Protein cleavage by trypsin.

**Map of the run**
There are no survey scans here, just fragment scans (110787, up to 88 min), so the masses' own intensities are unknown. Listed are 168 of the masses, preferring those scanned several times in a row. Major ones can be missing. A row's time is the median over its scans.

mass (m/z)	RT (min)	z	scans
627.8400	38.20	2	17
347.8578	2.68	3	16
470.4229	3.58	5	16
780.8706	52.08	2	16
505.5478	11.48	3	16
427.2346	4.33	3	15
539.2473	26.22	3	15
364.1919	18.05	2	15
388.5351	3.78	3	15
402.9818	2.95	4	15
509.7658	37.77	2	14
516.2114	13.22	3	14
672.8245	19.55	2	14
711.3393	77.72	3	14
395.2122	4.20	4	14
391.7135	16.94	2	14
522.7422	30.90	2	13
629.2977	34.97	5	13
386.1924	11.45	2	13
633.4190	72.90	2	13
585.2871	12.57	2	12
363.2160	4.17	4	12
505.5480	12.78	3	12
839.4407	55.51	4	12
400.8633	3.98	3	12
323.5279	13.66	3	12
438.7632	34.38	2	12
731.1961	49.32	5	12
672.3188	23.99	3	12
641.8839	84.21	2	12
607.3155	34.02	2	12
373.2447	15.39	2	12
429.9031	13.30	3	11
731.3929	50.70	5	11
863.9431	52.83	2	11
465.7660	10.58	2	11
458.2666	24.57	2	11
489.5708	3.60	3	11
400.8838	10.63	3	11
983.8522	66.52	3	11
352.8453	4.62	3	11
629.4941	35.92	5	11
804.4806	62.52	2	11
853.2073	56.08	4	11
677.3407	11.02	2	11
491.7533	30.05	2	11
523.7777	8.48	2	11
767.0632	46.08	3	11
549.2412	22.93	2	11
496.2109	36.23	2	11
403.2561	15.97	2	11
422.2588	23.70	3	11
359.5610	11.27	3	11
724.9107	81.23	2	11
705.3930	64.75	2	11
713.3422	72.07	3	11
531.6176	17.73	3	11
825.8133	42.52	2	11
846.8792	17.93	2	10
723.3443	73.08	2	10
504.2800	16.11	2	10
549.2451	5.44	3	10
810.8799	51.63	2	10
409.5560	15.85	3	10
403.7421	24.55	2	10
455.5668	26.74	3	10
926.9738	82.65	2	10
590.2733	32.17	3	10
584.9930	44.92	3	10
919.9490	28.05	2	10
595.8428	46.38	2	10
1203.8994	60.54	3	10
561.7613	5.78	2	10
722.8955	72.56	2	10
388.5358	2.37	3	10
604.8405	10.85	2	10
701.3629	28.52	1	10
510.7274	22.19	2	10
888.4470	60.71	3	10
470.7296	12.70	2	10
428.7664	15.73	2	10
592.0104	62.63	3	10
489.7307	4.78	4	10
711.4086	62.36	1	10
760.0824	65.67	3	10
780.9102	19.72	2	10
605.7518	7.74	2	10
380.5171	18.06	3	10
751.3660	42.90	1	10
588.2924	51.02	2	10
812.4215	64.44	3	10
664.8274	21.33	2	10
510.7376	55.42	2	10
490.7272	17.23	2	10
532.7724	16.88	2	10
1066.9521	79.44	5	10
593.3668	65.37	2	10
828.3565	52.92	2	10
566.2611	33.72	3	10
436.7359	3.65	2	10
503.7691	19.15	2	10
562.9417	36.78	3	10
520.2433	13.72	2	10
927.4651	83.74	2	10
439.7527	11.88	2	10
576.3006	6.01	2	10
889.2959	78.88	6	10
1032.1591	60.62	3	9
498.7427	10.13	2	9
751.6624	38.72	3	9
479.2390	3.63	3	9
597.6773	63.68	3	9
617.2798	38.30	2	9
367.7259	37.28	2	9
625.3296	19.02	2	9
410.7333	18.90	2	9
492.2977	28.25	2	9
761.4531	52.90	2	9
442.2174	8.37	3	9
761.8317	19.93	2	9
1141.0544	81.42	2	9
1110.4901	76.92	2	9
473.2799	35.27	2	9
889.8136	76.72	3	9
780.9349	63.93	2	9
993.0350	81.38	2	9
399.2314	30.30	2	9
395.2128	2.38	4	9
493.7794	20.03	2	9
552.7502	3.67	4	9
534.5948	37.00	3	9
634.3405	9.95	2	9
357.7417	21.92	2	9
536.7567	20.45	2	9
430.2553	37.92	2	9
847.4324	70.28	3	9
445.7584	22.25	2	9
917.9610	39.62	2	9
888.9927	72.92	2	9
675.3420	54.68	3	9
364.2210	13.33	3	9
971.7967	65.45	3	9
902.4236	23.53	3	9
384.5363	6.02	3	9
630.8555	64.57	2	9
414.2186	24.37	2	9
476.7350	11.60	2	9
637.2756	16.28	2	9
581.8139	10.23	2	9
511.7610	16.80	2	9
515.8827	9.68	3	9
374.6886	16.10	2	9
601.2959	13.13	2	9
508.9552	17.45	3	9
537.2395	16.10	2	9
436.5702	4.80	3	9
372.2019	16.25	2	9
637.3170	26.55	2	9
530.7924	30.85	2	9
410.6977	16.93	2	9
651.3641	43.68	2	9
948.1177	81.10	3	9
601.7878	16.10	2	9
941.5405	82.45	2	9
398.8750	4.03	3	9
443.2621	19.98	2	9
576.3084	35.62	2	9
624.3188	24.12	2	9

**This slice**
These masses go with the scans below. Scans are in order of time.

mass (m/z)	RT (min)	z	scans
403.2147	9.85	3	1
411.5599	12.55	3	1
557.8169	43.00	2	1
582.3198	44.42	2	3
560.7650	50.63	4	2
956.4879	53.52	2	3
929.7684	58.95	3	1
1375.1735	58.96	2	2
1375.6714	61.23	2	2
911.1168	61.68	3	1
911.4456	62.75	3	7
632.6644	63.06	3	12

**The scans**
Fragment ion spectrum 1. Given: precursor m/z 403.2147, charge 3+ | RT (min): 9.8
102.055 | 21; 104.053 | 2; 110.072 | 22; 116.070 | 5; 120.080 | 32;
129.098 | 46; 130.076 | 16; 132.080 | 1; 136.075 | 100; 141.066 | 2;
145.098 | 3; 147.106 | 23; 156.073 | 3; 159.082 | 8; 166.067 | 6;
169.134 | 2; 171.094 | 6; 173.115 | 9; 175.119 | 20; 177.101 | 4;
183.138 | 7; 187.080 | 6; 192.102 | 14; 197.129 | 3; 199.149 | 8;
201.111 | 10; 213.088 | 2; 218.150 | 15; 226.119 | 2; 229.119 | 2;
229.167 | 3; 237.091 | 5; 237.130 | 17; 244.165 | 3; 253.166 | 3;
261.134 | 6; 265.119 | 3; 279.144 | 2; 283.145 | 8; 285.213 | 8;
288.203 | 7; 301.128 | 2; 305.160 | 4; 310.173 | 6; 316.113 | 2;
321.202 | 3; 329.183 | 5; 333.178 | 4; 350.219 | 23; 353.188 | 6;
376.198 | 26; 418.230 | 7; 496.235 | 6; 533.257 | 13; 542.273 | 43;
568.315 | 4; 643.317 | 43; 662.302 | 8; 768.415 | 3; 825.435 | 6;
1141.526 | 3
Interpreted peaks: 350.219 b3, 110.072 Imm-H, 102.055 Imm-E, 218.150 y2, 533.257 y5, 662.302 y6, 418.230 y4, 329.183 y3-H2O
Rank 1: VHIPVEDAEAK
Posterior probability: 99%
Other candidates: -

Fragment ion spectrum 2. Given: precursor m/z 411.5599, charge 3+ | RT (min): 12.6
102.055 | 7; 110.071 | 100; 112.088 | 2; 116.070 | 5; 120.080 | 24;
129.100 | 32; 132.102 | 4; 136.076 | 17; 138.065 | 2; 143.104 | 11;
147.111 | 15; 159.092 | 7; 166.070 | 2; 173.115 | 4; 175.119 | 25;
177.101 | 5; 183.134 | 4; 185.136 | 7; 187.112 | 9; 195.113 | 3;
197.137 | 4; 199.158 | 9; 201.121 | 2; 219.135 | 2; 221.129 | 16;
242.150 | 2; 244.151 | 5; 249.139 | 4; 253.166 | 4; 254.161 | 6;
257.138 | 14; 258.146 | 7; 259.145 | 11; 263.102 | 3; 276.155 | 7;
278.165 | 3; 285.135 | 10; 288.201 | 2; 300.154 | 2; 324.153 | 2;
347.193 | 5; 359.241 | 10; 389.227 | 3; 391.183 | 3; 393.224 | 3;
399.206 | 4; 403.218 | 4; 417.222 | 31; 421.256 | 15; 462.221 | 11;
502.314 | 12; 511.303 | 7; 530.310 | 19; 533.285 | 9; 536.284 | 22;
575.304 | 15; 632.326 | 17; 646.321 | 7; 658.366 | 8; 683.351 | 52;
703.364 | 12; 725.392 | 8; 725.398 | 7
Interpreted peaks: 417.222 b3, 530.310 b4, 632.326 y6, 136.076 Imm-Y, 575.304 y5, 147.111 y1, 502.314 a4, 703.364 y7, 462.221 y4, 658.366 b6, 102.055 Imm-E, 258.146 y2-H2O, 276.155 y2, 254.161 b2, 347.193 y3, 389.227 a3, 300.154 internal LDA, 112.088 Imm-R-NH3, 242.150 internal IAG
Rank 1: RPYIAGLDAEK
Posterior probability: 99%
Other candidates: -

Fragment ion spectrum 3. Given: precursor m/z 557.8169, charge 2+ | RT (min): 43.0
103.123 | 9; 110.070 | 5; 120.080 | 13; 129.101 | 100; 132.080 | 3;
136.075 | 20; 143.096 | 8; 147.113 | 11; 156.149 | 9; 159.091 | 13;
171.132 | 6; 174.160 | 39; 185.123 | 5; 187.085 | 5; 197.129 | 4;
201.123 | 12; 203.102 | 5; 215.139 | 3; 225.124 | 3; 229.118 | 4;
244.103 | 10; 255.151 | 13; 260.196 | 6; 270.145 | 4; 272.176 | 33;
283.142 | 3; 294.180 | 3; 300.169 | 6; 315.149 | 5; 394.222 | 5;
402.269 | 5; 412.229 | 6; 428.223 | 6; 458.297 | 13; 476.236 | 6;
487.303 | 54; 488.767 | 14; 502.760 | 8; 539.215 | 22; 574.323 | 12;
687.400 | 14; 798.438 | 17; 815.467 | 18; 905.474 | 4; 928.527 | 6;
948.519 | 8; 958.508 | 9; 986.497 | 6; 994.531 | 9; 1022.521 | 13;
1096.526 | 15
Interpreted peaks: 129.101 y1-H2O, 272.176 a2, 815.467 y8, 798.438 y8-NH3, 687.400 y7, 159.091 Imm-W, 574.323 y6, 147.113 y1, 260.196 y2, 300.169 b2, 428.223 b3, 402.269 y4
Rank 1: WIQLGDAALK
Posterior probability: 99%
Other candidates: -

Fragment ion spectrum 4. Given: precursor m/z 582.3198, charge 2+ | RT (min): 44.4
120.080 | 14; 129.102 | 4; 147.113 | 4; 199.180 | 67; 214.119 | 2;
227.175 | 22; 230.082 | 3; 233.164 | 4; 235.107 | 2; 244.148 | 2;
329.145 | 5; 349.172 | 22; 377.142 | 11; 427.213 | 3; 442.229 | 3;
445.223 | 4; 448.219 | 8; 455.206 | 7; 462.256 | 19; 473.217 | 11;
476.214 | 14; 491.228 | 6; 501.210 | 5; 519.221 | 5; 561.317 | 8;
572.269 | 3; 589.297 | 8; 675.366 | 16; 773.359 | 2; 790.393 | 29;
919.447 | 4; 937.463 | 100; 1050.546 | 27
Interpreted peaks: 937.463 y8, 199.180 a2, 790.393 y7, 1050.546 y9, 227.175 b2, 349.172 y3, 462.256 y4, 675.366 y6, 120.080 Imm-F, 476.214 internal FDNV, 377.142 internal FDN, 329.145 internal DNV, 919.447 y8-H2O, 147.113 y1, 129.102 y1-H2O, 442.229 internal DNVI, 773.359 y7-NH3, 214.119 internal NV
Rank 1: ILFDNVISDK
Posterior probability: 99%
Other candidates: -

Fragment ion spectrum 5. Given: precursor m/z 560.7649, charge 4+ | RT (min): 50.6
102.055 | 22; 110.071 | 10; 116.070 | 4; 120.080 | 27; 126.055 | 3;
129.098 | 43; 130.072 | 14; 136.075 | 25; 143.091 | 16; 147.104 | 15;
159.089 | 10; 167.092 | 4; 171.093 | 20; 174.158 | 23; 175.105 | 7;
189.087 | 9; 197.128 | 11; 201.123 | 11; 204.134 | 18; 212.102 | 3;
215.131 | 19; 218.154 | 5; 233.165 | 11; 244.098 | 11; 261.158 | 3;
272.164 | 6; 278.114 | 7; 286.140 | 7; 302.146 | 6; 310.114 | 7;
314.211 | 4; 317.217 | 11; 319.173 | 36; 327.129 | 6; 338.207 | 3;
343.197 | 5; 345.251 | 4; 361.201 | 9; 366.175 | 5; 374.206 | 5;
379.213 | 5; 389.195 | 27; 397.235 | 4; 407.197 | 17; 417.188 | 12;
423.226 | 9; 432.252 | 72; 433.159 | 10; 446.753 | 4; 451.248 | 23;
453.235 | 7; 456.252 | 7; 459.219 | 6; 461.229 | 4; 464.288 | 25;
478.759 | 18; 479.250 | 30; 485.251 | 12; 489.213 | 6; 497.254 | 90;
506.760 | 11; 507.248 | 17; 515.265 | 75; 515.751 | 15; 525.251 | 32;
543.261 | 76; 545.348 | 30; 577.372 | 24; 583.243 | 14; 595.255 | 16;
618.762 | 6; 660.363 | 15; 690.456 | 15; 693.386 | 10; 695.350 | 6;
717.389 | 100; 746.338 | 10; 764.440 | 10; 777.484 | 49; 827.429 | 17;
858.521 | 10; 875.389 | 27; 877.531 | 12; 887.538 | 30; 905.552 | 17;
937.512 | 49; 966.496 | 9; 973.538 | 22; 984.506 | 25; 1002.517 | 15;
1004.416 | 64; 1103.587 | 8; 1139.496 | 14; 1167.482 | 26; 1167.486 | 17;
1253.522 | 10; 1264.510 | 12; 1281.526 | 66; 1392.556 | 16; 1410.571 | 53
Interpreted peaks: 717.389 y7, 432.252 y4, 1281.526 b10, 1004.416 b8, 1410.571 b11, 319.173 y3, 875.389 b7, 136.075 Imm-Y, 102.055 Imm-E, 1167.486 b9, 1392.556 b11-H2O, 660.363 y6, 1139.496 a9, 1264.510 b10-NH3, 746.338 b6, 159.089 Imm-W, 110.071 Imm-H, 286.140 internal IGD, 310.114 b3, 302.146 y3-NH3, 366.175 internal HDI, 167.092 a2, 212.102 b4(2+)
Rank 1: GHDIHWEEYNEIGDILSGR
Posterior probability: 99%
Other candidates: -

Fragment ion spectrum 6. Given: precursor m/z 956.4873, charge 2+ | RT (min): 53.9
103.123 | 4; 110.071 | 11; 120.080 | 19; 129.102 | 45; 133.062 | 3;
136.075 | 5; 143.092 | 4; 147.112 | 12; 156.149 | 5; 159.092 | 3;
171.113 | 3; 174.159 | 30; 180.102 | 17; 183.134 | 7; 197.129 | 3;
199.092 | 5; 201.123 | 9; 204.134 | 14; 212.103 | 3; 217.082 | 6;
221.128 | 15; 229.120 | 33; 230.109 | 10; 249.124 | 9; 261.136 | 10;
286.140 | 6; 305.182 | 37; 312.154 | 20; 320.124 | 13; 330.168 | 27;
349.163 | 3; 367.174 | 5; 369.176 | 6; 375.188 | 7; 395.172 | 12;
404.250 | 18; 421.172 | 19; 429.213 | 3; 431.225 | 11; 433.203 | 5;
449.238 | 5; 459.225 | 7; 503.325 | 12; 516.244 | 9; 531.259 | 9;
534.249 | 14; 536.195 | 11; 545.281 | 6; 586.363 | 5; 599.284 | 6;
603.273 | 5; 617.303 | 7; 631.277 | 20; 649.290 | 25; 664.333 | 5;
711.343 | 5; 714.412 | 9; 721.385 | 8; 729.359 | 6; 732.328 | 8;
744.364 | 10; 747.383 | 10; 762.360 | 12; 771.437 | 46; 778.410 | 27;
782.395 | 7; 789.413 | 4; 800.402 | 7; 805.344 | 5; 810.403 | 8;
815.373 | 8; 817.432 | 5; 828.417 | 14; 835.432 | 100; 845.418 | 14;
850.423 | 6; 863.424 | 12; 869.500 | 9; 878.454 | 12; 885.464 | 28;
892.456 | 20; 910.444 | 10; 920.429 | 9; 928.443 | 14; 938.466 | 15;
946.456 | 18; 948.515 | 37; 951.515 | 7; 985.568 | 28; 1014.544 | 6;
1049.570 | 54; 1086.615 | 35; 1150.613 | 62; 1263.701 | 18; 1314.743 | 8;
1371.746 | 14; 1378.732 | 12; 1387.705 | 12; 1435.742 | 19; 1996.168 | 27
Interpreted peaks: 835.432 y9, 1150.613 y12, 1049.570 y11, 771.437 y9-CH4SO, 129.102 y1-H2O, 305.182 y3, 948.515 y10, 1086.615 y12-CH4SO, 229.120 b2, 985.568 y11-CH4SO, 330.168 b3, 778.410 y8, 649.290 b6, 312.154 b3-H2O, 631.277 b6-H2O, 421.172 internal DTFG, 1435.742 y15, 120.080 Imm-F, 1263.701 y13, 404.250 y4, 946.456 b9-H2O, 221.128 internal TF-CO, 845.418 b8-H2O, 1371.746 y15-CH4SO, 204.134 y2, 534.249 b5, 320.124 internal FGD, 863.424 b8, 147.112 y1, 1378.732 y14, 503.325 y5, 762.360 b7, 744.364 b7-H2O, 201.123 a2, 516.244 b5-H2O, 249.124 internal TF, 714.412 y8-CH4SO, 721.385 y7, 459.225 b4-H2O, 286.140 internal GDL, 217.082 internal DT, 817.432 y9-H2O, 171.113 internal IG
Rank 1: IDTFGDLTTIGGAM[Oxidation]VVTGK
Posterior probability: 99%
Other candidates: -

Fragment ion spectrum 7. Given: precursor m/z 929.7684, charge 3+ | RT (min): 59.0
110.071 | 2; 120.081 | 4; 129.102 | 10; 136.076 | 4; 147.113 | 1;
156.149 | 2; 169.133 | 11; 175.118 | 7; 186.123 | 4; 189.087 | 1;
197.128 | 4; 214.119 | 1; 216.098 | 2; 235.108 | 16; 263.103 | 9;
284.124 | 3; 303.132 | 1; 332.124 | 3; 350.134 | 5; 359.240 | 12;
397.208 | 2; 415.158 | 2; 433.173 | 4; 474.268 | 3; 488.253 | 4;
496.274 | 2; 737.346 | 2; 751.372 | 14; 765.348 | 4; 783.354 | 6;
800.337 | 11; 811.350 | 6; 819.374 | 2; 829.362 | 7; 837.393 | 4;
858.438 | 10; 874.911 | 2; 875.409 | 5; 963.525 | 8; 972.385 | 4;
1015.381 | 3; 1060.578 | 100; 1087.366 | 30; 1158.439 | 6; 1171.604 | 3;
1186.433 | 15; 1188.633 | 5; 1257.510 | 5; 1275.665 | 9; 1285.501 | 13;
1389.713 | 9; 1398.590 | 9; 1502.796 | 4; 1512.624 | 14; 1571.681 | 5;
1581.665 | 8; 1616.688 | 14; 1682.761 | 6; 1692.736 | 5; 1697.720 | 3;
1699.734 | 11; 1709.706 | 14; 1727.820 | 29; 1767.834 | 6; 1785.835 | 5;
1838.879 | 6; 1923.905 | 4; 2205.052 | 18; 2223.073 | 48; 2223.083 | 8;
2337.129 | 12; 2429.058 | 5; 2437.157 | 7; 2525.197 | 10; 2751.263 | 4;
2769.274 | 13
Interpreted peaks: 1060.578 y9, 2223.073 y20, 1087.366 b10, 2205.052 y20-H2O, 235.108 a2, 1186.433 b11, 1512.624 b14, 751.372 y6, 1709.706 b16-H2O, 1285.501 b12, 359.240 y3, 2337.129 y21, 169.133 internal PV-CO, 2525.197 y23, 1398.590 b13, 1275.665 y11, 1389.713 y12, 263.103 b2, 963.525 y8, 175.118 y1, 1158.439 a11, 1188.633 y10, 350.134 b3, 2429.058 b22, 1257.510 a12, 1502.796 y13, 120.081 Imm-F, 197.128 internal PV, 136.076 Imm-Y, 433.173 b4-H2O, 1171.604 y10-NH3, 332.124 b3-H2O, 474.268 y4, 216.098 internal TN, 189.087 internal ST, 303.132 internal STN
Rank 1: DFSTNPNSADVVLNSQPVLNYDALR and a calcium ion in place of two protons (+37.947 Da), position not fixed by the fragments
Posterior probability: 90%
Other candidates: -

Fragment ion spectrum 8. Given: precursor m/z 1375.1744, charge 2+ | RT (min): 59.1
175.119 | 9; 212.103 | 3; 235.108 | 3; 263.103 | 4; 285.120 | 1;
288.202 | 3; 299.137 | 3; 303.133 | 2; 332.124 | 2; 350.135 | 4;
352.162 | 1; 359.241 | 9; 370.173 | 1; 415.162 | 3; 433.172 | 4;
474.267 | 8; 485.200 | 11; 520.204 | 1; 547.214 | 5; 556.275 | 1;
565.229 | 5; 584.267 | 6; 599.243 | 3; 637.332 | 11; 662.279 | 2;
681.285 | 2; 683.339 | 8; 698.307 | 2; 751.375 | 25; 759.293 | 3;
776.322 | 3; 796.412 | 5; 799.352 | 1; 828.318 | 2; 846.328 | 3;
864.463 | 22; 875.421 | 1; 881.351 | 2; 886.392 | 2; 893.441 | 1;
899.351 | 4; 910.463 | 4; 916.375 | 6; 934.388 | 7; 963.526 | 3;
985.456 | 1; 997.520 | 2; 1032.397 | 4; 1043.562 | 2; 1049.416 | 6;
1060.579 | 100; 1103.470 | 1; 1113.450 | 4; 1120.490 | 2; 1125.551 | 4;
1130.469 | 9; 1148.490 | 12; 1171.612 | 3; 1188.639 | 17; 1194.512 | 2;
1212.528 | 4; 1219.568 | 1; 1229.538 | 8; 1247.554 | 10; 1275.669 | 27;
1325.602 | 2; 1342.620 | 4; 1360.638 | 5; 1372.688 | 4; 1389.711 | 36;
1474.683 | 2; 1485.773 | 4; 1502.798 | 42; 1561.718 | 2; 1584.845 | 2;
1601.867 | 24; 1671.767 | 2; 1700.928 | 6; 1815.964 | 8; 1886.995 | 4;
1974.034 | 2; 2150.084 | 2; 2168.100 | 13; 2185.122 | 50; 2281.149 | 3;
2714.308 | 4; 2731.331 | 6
Compared with scan 7, this peptide measures about 37.95 Da lighter. The peaks in common include scan 7's y4, y6, y8, y9, y10, y11, y12 and y13. Moved by the same mass: that scan's b10 to 1049.416, b11 to 1148.490, b12 to 1247.554, b13 to 1360.638, b14 to 1474.683.
Interpreted peaks: 1060.579 y9, 2185.122 y20, 1502.798 y13, 1389.711 y12, 1275.669 y11, 751.375 y6, 1601.867 y14, 864.463 y7, 1188.639 y10, 2168.100 y20-NH3, 1148.490 b11, 637.332 y5, 485.200 internal PNSAD, 1247.554 b12, 1130.469 b11-H2O, 359.241 y3, 175.119 y1, 1229.538 b12-H2O, 474.267 y4, 1815.964 y16, 934.388 b9, 584.267 internal PNSADV, 1049.416 b10, 916.375 b9-H2O, 1700.928 y15, 547.214 b5-H2O, 565.229 b5, 1360.638 b13, 1372.688 y12-NH3, 1485.773 y13-NH3, 433.172 b4-H2O, 263.103 b2, 1032.397 b10-NH3, 1886.995 y17, 1342.620 b13-H2O, 350.135 b3, 846.328 b8-NH3, 1171.612 y10-NH3, 288.202 y2, 963.526 y8, 2281.149 y21-H2O, 235.108 a2, 776.322 b7, 299.137 internal PNS, 212.103 internal NP, 759.293 b7-NH3, 1584.845 y14-NH3, 1974.034 y18, 1671.767 b16-H2O, 1474.683 b14, 303.133 internal STN, 1043.562 y9-NH3, 1561.718 b15, 662.279 b6, 332.124 b3-H2O, 1120.490 a11, 370.173 internal PNSA, 285.120 internal STN-H2O, 1219.568 a12
Rank 1: DFSTNPNSADVVLNSQPVLNYDALR
Posterior probability: 99%
Other candidates: -

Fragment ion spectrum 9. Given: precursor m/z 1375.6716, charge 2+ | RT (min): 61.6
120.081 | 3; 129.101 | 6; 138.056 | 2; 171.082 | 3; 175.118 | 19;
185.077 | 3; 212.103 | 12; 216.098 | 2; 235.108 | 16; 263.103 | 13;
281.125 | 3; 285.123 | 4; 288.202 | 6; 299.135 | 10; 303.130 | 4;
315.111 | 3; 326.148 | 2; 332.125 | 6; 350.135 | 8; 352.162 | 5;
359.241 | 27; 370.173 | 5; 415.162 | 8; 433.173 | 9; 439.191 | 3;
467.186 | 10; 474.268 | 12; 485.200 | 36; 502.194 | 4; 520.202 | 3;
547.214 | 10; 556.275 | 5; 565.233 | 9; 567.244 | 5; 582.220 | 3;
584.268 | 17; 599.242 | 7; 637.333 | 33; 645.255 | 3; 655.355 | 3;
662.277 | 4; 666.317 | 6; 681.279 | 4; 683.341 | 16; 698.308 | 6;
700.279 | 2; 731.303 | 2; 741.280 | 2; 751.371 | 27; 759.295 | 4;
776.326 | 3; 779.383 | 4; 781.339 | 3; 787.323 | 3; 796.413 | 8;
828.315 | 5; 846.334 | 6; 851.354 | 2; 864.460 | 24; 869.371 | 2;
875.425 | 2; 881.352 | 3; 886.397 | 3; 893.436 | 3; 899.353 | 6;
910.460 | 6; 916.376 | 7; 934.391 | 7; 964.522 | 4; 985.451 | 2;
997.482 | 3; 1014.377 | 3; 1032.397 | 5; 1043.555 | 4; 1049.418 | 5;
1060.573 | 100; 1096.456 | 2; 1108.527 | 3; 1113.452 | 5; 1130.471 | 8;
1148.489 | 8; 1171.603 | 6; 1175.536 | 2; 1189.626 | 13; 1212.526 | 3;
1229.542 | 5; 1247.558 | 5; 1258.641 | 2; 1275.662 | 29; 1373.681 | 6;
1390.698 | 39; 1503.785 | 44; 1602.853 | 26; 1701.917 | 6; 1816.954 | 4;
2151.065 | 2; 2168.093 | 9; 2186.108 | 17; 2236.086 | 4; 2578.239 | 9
Against scan 8, the neutral mass is about 0.99 Da heavier. The peaks in common include that scan's y2, y3, y4, y5, y6, y7, y9 and y11. Moved by the same mass: scan 8's y12 to 1390.698, y13 to 1503.785, y14 to 1602.853, y15 to 1701.917, y16 to 1816.954.
Interpreted peaks: 1060.573 y9, 1503.785 y13, 1390.698 y12, 485.200 internal PNSAD, 637.333 y5, 1275.662 y11, 751.371 y6, 359.241 y3, 1602.853 y14, 864.460 y7, 175.118 y1, 2186.108 y20, 584.268 internal PNSADV, 235.108 a2, 263.103 b2, 474.268 y4, 212.103 internal NP, 299.135 internal PNS, 547.214 b5-H2O, 2168.093 y20-H2O, 433.173 b4-H2O, 565.233 b5, 350.135 b3, 1148.489 b11, 1130.471 b11-H2O, 916.376 b9-H2O, 934.391 b9, 1171.603 y10-NH3, 1373.681 y12-NH3, 846.334 b8-NH3, 288.202 y2, 1701.917 y15, 332.125 b3-H2O, 1049.418 b10, 370.173 internal PNSA, 1247.558 b12, 1032.397 b10-NH3, 1229.542 b12-H2O, 1816.954 y16, 759.295 b7-NH3, 303.130 internal STN, 662.277 b6, 1043.555 y9-NH3, 281.125 internal PNS-H2O, 120.081 Imm-F, 776.326 b7, 645.255 b6-NH3, 1258.641 y11-NH3, 216.098 internal TN, 326.148 internal NPN
Rank 1: DFSTNPNSADVVLN[Deamidated]SQPVLNYDALR
Posterior probability: 75%
Other candidates: DFSTNPNSADVVLNSQ[Deamidated]PVLNYDALR [20%]

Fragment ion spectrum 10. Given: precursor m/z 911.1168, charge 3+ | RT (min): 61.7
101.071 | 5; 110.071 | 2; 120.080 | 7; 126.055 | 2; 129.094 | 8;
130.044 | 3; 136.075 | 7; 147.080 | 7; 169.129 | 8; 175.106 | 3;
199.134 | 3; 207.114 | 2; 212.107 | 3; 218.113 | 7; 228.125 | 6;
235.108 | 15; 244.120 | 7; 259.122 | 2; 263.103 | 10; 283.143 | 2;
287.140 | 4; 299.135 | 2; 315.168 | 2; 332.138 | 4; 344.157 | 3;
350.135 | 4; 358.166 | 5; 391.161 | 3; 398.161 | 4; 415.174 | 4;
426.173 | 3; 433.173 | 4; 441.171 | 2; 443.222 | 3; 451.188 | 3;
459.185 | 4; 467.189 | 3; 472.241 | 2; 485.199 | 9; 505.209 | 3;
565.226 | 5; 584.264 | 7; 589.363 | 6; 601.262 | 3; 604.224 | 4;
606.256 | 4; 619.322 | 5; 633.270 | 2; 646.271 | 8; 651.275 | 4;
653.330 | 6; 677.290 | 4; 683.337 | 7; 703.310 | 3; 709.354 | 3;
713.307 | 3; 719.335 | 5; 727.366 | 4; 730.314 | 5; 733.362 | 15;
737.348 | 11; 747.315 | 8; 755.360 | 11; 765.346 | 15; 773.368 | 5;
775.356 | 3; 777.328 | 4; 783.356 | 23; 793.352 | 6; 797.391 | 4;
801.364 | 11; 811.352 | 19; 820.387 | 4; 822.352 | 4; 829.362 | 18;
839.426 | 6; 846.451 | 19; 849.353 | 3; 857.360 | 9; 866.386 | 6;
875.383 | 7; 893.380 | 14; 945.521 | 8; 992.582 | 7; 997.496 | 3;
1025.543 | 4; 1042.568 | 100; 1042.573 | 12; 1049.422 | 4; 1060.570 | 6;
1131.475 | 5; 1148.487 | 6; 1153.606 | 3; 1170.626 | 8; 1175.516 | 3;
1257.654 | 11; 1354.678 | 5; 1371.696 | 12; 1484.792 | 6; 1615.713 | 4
Against scan 8, this peptide measures about 18.01 Da lighter. Recurring here: scan 8's b2, b3, b5, b10 and b11. Moved by the same mass: that scan's y5 to 619.322, y6 to 733.362, y7 to 846.451, y8 to 945.521, y9 to 1042.568.
Interpreted peaks: 1042.568 y9, 846.451 y7, 235.108 a2, 733.362 y6, 1371.696 y12, 1257.654 y11, 263.103 b2, 485.199 internal PNSAD, 1170.626 y10, 945.521 y8, 136.075 Imm-Y, 120.080 Imm-F, 1148.487 b11, 1484.792 y13, 565.226 b5, 101.071 Imm-Q, 1354.678 y12-NH3, 1131.475 b11-NH3, 619.322 y5, 1049.422 b10, 1025.543 y9-NH3, 433.173 b4-H2O, 350.135 b3, 1153.606 y10-NH3, 451.188 b4, 299.135 internal PNS, 315.168 internal LNS
Rank 1: DFSTNPNSADVVLNSQPVLNYD[Dehydrated]ALR
Posterior probability: 85%
Other candidates: -

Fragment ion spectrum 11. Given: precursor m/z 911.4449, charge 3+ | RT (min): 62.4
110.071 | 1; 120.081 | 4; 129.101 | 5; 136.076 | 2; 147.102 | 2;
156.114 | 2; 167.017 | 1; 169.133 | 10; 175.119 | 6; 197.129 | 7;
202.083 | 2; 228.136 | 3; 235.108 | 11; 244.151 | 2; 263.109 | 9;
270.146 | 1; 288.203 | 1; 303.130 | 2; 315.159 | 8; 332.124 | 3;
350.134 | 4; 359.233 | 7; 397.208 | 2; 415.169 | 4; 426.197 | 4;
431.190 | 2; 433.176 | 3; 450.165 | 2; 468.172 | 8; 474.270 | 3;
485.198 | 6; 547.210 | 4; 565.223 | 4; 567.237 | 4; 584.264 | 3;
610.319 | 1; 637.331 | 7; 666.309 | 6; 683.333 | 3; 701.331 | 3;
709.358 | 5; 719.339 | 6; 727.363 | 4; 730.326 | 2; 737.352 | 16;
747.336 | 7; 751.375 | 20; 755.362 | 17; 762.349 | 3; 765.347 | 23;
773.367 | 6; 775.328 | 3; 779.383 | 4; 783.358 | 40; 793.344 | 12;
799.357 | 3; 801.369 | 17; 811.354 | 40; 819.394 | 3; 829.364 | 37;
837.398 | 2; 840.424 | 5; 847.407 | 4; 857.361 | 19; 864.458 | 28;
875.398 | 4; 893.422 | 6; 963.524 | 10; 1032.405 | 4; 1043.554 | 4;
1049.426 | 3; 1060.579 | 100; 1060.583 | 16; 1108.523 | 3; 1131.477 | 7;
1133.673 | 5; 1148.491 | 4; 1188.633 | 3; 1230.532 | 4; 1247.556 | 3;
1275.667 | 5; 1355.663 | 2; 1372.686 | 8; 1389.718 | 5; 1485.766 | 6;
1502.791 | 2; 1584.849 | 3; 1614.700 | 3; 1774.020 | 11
Against scan 8, the neutral mass is about 17.02 Da lighter. The peaks in common include that scan's y4, y5, y6, y7, y8, y9, y10 and y11. Moved by the same mass: scan 8's y12 to 1372.686, y13 to 1485.766, y14 to 1584.849.
Interpreted peaks: 1060.579 y9, 864.458 y7, 751.375 y6, 235.108 a2, 963.524 y8, 1372.686 y12, 637.331 y5, 175.119 y1, 1485.766 y13, 485.198 internal PNSAD, 1275.667 y11, 1230.532 b12-NH3, 120.081 Imm-F, 426.197 internal LN[Ammonia-loss]SQ, 1148.491 b11, 350.134 b3, 565.223 b5, 1032.405 b10-NH3, 1043.554 y9-NH3, 547.210 b5-H2O, 474.270 y4, 332.124 b3-H2O, 1188.633 y10, 1049.426 b10, 1247.556 b12, 584.264 internal PNSADV, 433.176 b4-H2O, 1584.849 y14, 136.076 Imm-Y, 1355.663 y12-NH3, 303.130 internal STN, 397.208 internal VLN[Ammonia-loss]S, 288.203 y2
Rank 1: DFSTNPNSADVVLN[Ammonia-loss]SQPVLNYDALR
Posterior probability: 65%
Other candidates: DFSTNPN[Ammonia-loss]SADVVLNSQPVLNYDALR [5%]

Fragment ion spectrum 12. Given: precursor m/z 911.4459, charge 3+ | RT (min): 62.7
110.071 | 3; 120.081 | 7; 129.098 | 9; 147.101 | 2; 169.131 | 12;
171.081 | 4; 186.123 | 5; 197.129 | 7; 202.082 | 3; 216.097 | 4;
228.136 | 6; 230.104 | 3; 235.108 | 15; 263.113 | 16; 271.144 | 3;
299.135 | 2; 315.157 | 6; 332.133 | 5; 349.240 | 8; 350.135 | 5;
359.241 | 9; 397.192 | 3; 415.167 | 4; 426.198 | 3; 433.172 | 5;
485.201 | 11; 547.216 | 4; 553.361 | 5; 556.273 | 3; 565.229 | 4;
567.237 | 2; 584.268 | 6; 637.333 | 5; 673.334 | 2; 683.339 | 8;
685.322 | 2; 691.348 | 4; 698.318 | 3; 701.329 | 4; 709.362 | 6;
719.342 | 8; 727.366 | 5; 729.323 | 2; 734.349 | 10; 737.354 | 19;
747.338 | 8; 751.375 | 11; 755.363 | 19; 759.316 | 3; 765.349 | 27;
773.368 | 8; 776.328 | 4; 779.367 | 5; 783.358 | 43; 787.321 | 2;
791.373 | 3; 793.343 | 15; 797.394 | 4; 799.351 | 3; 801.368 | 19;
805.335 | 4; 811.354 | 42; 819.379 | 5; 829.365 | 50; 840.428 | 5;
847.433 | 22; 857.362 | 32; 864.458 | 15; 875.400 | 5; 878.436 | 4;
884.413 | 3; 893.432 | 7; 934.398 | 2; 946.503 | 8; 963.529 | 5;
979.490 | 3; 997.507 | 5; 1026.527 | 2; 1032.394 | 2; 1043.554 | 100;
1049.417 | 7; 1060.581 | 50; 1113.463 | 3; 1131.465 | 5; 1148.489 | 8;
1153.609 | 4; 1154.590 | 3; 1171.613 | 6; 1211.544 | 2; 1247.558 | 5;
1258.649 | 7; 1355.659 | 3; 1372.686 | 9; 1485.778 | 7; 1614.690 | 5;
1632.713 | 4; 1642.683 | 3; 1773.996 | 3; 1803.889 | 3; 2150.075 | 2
Interpreted peaks: none
Rank 1: no confident match

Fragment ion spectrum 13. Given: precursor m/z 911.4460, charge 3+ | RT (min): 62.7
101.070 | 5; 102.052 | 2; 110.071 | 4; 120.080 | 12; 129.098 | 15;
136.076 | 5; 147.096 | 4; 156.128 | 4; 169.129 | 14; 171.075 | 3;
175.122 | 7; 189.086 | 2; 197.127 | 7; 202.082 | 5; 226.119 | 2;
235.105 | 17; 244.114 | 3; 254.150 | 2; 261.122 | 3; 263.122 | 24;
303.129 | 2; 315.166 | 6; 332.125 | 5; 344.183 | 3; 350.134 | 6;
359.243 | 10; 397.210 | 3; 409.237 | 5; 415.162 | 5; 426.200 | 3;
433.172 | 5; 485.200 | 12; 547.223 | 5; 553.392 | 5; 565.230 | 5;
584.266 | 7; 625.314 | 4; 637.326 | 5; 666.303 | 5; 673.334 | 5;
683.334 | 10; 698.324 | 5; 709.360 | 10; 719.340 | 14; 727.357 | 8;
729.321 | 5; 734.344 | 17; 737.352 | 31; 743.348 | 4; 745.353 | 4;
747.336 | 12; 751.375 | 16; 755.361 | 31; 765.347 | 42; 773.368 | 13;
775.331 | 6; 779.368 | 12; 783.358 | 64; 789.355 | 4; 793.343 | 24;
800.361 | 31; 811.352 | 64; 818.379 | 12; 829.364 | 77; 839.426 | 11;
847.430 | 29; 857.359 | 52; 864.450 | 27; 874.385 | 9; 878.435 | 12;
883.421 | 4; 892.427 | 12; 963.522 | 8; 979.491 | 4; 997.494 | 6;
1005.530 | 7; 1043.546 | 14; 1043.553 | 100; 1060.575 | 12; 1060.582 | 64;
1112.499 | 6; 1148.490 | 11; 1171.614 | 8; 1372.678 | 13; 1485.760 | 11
Interpreted peaks: 1043.553 y9-NH3, 847.430 y7-NH3, 864.450 y7, 235.105 a2, 734.344 y6-NH3, 751.375 y6, 1372.678 y12, 485.200 internal PNSAD, 120.080 Imm-F, 1060.575 y9, 1148.490 b11, 1485.760 y13, 359.243 y3, 1171.614 y10-NH3, 963.522 y8, 584.266 internal PNSADV, 175.122 y1, 350.134 b3, 565.230 b5, 101.070 Imm-Q, 136.076 Imm-Y, 637.326 y5, 547.223 b5-H2O, 433.172 b4-H2O, 332.125 b3-H2O, 397.210 internal VLN[Ammonia-loss]S, 426.200 internal LN[Ammonia-loss]SQ, 303.129 internal STN
Rank 1: DFSTNPNSADVVLN[Ammonia-loss]SQPVLNYDALR
Posterior probability: 40%
Other candidates: DFSTNPNSADVVLNSQ[Ammonia-loss]PVLNYDALR [25%]

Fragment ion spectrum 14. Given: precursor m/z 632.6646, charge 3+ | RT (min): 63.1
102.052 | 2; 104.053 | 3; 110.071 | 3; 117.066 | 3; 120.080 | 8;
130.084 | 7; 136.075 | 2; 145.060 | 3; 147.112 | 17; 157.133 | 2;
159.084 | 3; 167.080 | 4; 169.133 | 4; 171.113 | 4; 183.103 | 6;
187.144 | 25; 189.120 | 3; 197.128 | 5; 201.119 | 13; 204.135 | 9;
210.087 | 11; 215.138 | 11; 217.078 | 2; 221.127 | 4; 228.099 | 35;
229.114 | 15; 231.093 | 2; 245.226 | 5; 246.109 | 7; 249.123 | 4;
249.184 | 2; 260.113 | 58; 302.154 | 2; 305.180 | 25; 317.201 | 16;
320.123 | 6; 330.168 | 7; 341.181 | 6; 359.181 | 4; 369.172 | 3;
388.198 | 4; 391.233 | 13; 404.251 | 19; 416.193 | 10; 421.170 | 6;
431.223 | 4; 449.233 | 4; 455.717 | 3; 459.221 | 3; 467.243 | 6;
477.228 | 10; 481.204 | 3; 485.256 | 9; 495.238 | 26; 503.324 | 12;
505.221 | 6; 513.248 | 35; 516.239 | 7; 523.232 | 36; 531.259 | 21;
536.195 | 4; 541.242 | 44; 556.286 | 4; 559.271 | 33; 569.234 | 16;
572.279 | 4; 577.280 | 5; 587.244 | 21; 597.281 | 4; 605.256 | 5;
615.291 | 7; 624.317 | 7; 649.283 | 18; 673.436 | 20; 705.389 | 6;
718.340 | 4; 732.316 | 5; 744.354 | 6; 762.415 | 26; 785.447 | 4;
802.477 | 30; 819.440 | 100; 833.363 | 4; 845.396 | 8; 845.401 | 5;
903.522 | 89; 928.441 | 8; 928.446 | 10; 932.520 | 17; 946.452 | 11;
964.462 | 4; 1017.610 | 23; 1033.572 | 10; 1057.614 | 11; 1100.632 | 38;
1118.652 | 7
Against scan 6, this peptide measures about 15.99 Da lighter. Shared peaks include scan 6's b2, b3, b6, y1, y2, y3, y4 and y5. Moved by the same mass: scan 6's y7 to 705.389, y8 to 762.415, y9 to 819.440, y10 to 932.520, y11 to 1033.572.
Interpreted peaks: 819.440 y9, 762.415 y8, 305.180 y3, 404.251 y4, 649.283 b6, 932.520 y10, 147.112 y1, 229.114 b2, 503.324 y5, 946.452 b9-H2O, 1033.572 y11, 477.228 b4, 204.135 y2, 120.080 Imm-F, 516.239 b5-H2O, 130.084 y1-NH3, 330.168 b3, 705.389 y7, 744.354 b7-H2O, 320.123 internal FGD, 421.170 internal DTFG, 845.401 b8-H2O, 964.462 b9, 104.053 Imm-M, 459.221 b4-H2O, 302.154 internal AMV
Rank 1: IDTFGDLTTIGGAMVVTGK
Posterior probability: 99%
Other candidates: -

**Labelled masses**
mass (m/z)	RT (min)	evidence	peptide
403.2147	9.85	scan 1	VHIPVEDAEAK
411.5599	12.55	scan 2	RPYIAGLDAEK
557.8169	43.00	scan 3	WIQLGDAALK
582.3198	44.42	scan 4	ILFDNVISDK
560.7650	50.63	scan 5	GHDIHWEEYNEIGDILSGR
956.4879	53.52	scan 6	IDTFGDLTTIGGAM[Oxidation]VVTGK
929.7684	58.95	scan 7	DFSTNPNSADVVLNSQPVLNYDALR and a calcium ion in place of two protons (+37.947 Da), position not fixed by the fragments
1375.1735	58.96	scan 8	DFSTNPNSADVVLNSQPVLNYDALR
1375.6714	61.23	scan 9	DFSTNPNSADVVLN[Deamidated]SQPVLNYDALR (site uncertain)
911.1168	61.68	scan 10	DFSTNPNSADVVLNSQPVLNYD[Dehydrated]ALR
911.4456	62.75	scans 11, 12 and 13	DFSTNPNSADVVLN[Ammonia-loss]SQPVLNYDALR (uncertain)
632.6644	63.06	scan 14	IDTFGDLTTIGGAMVVTGK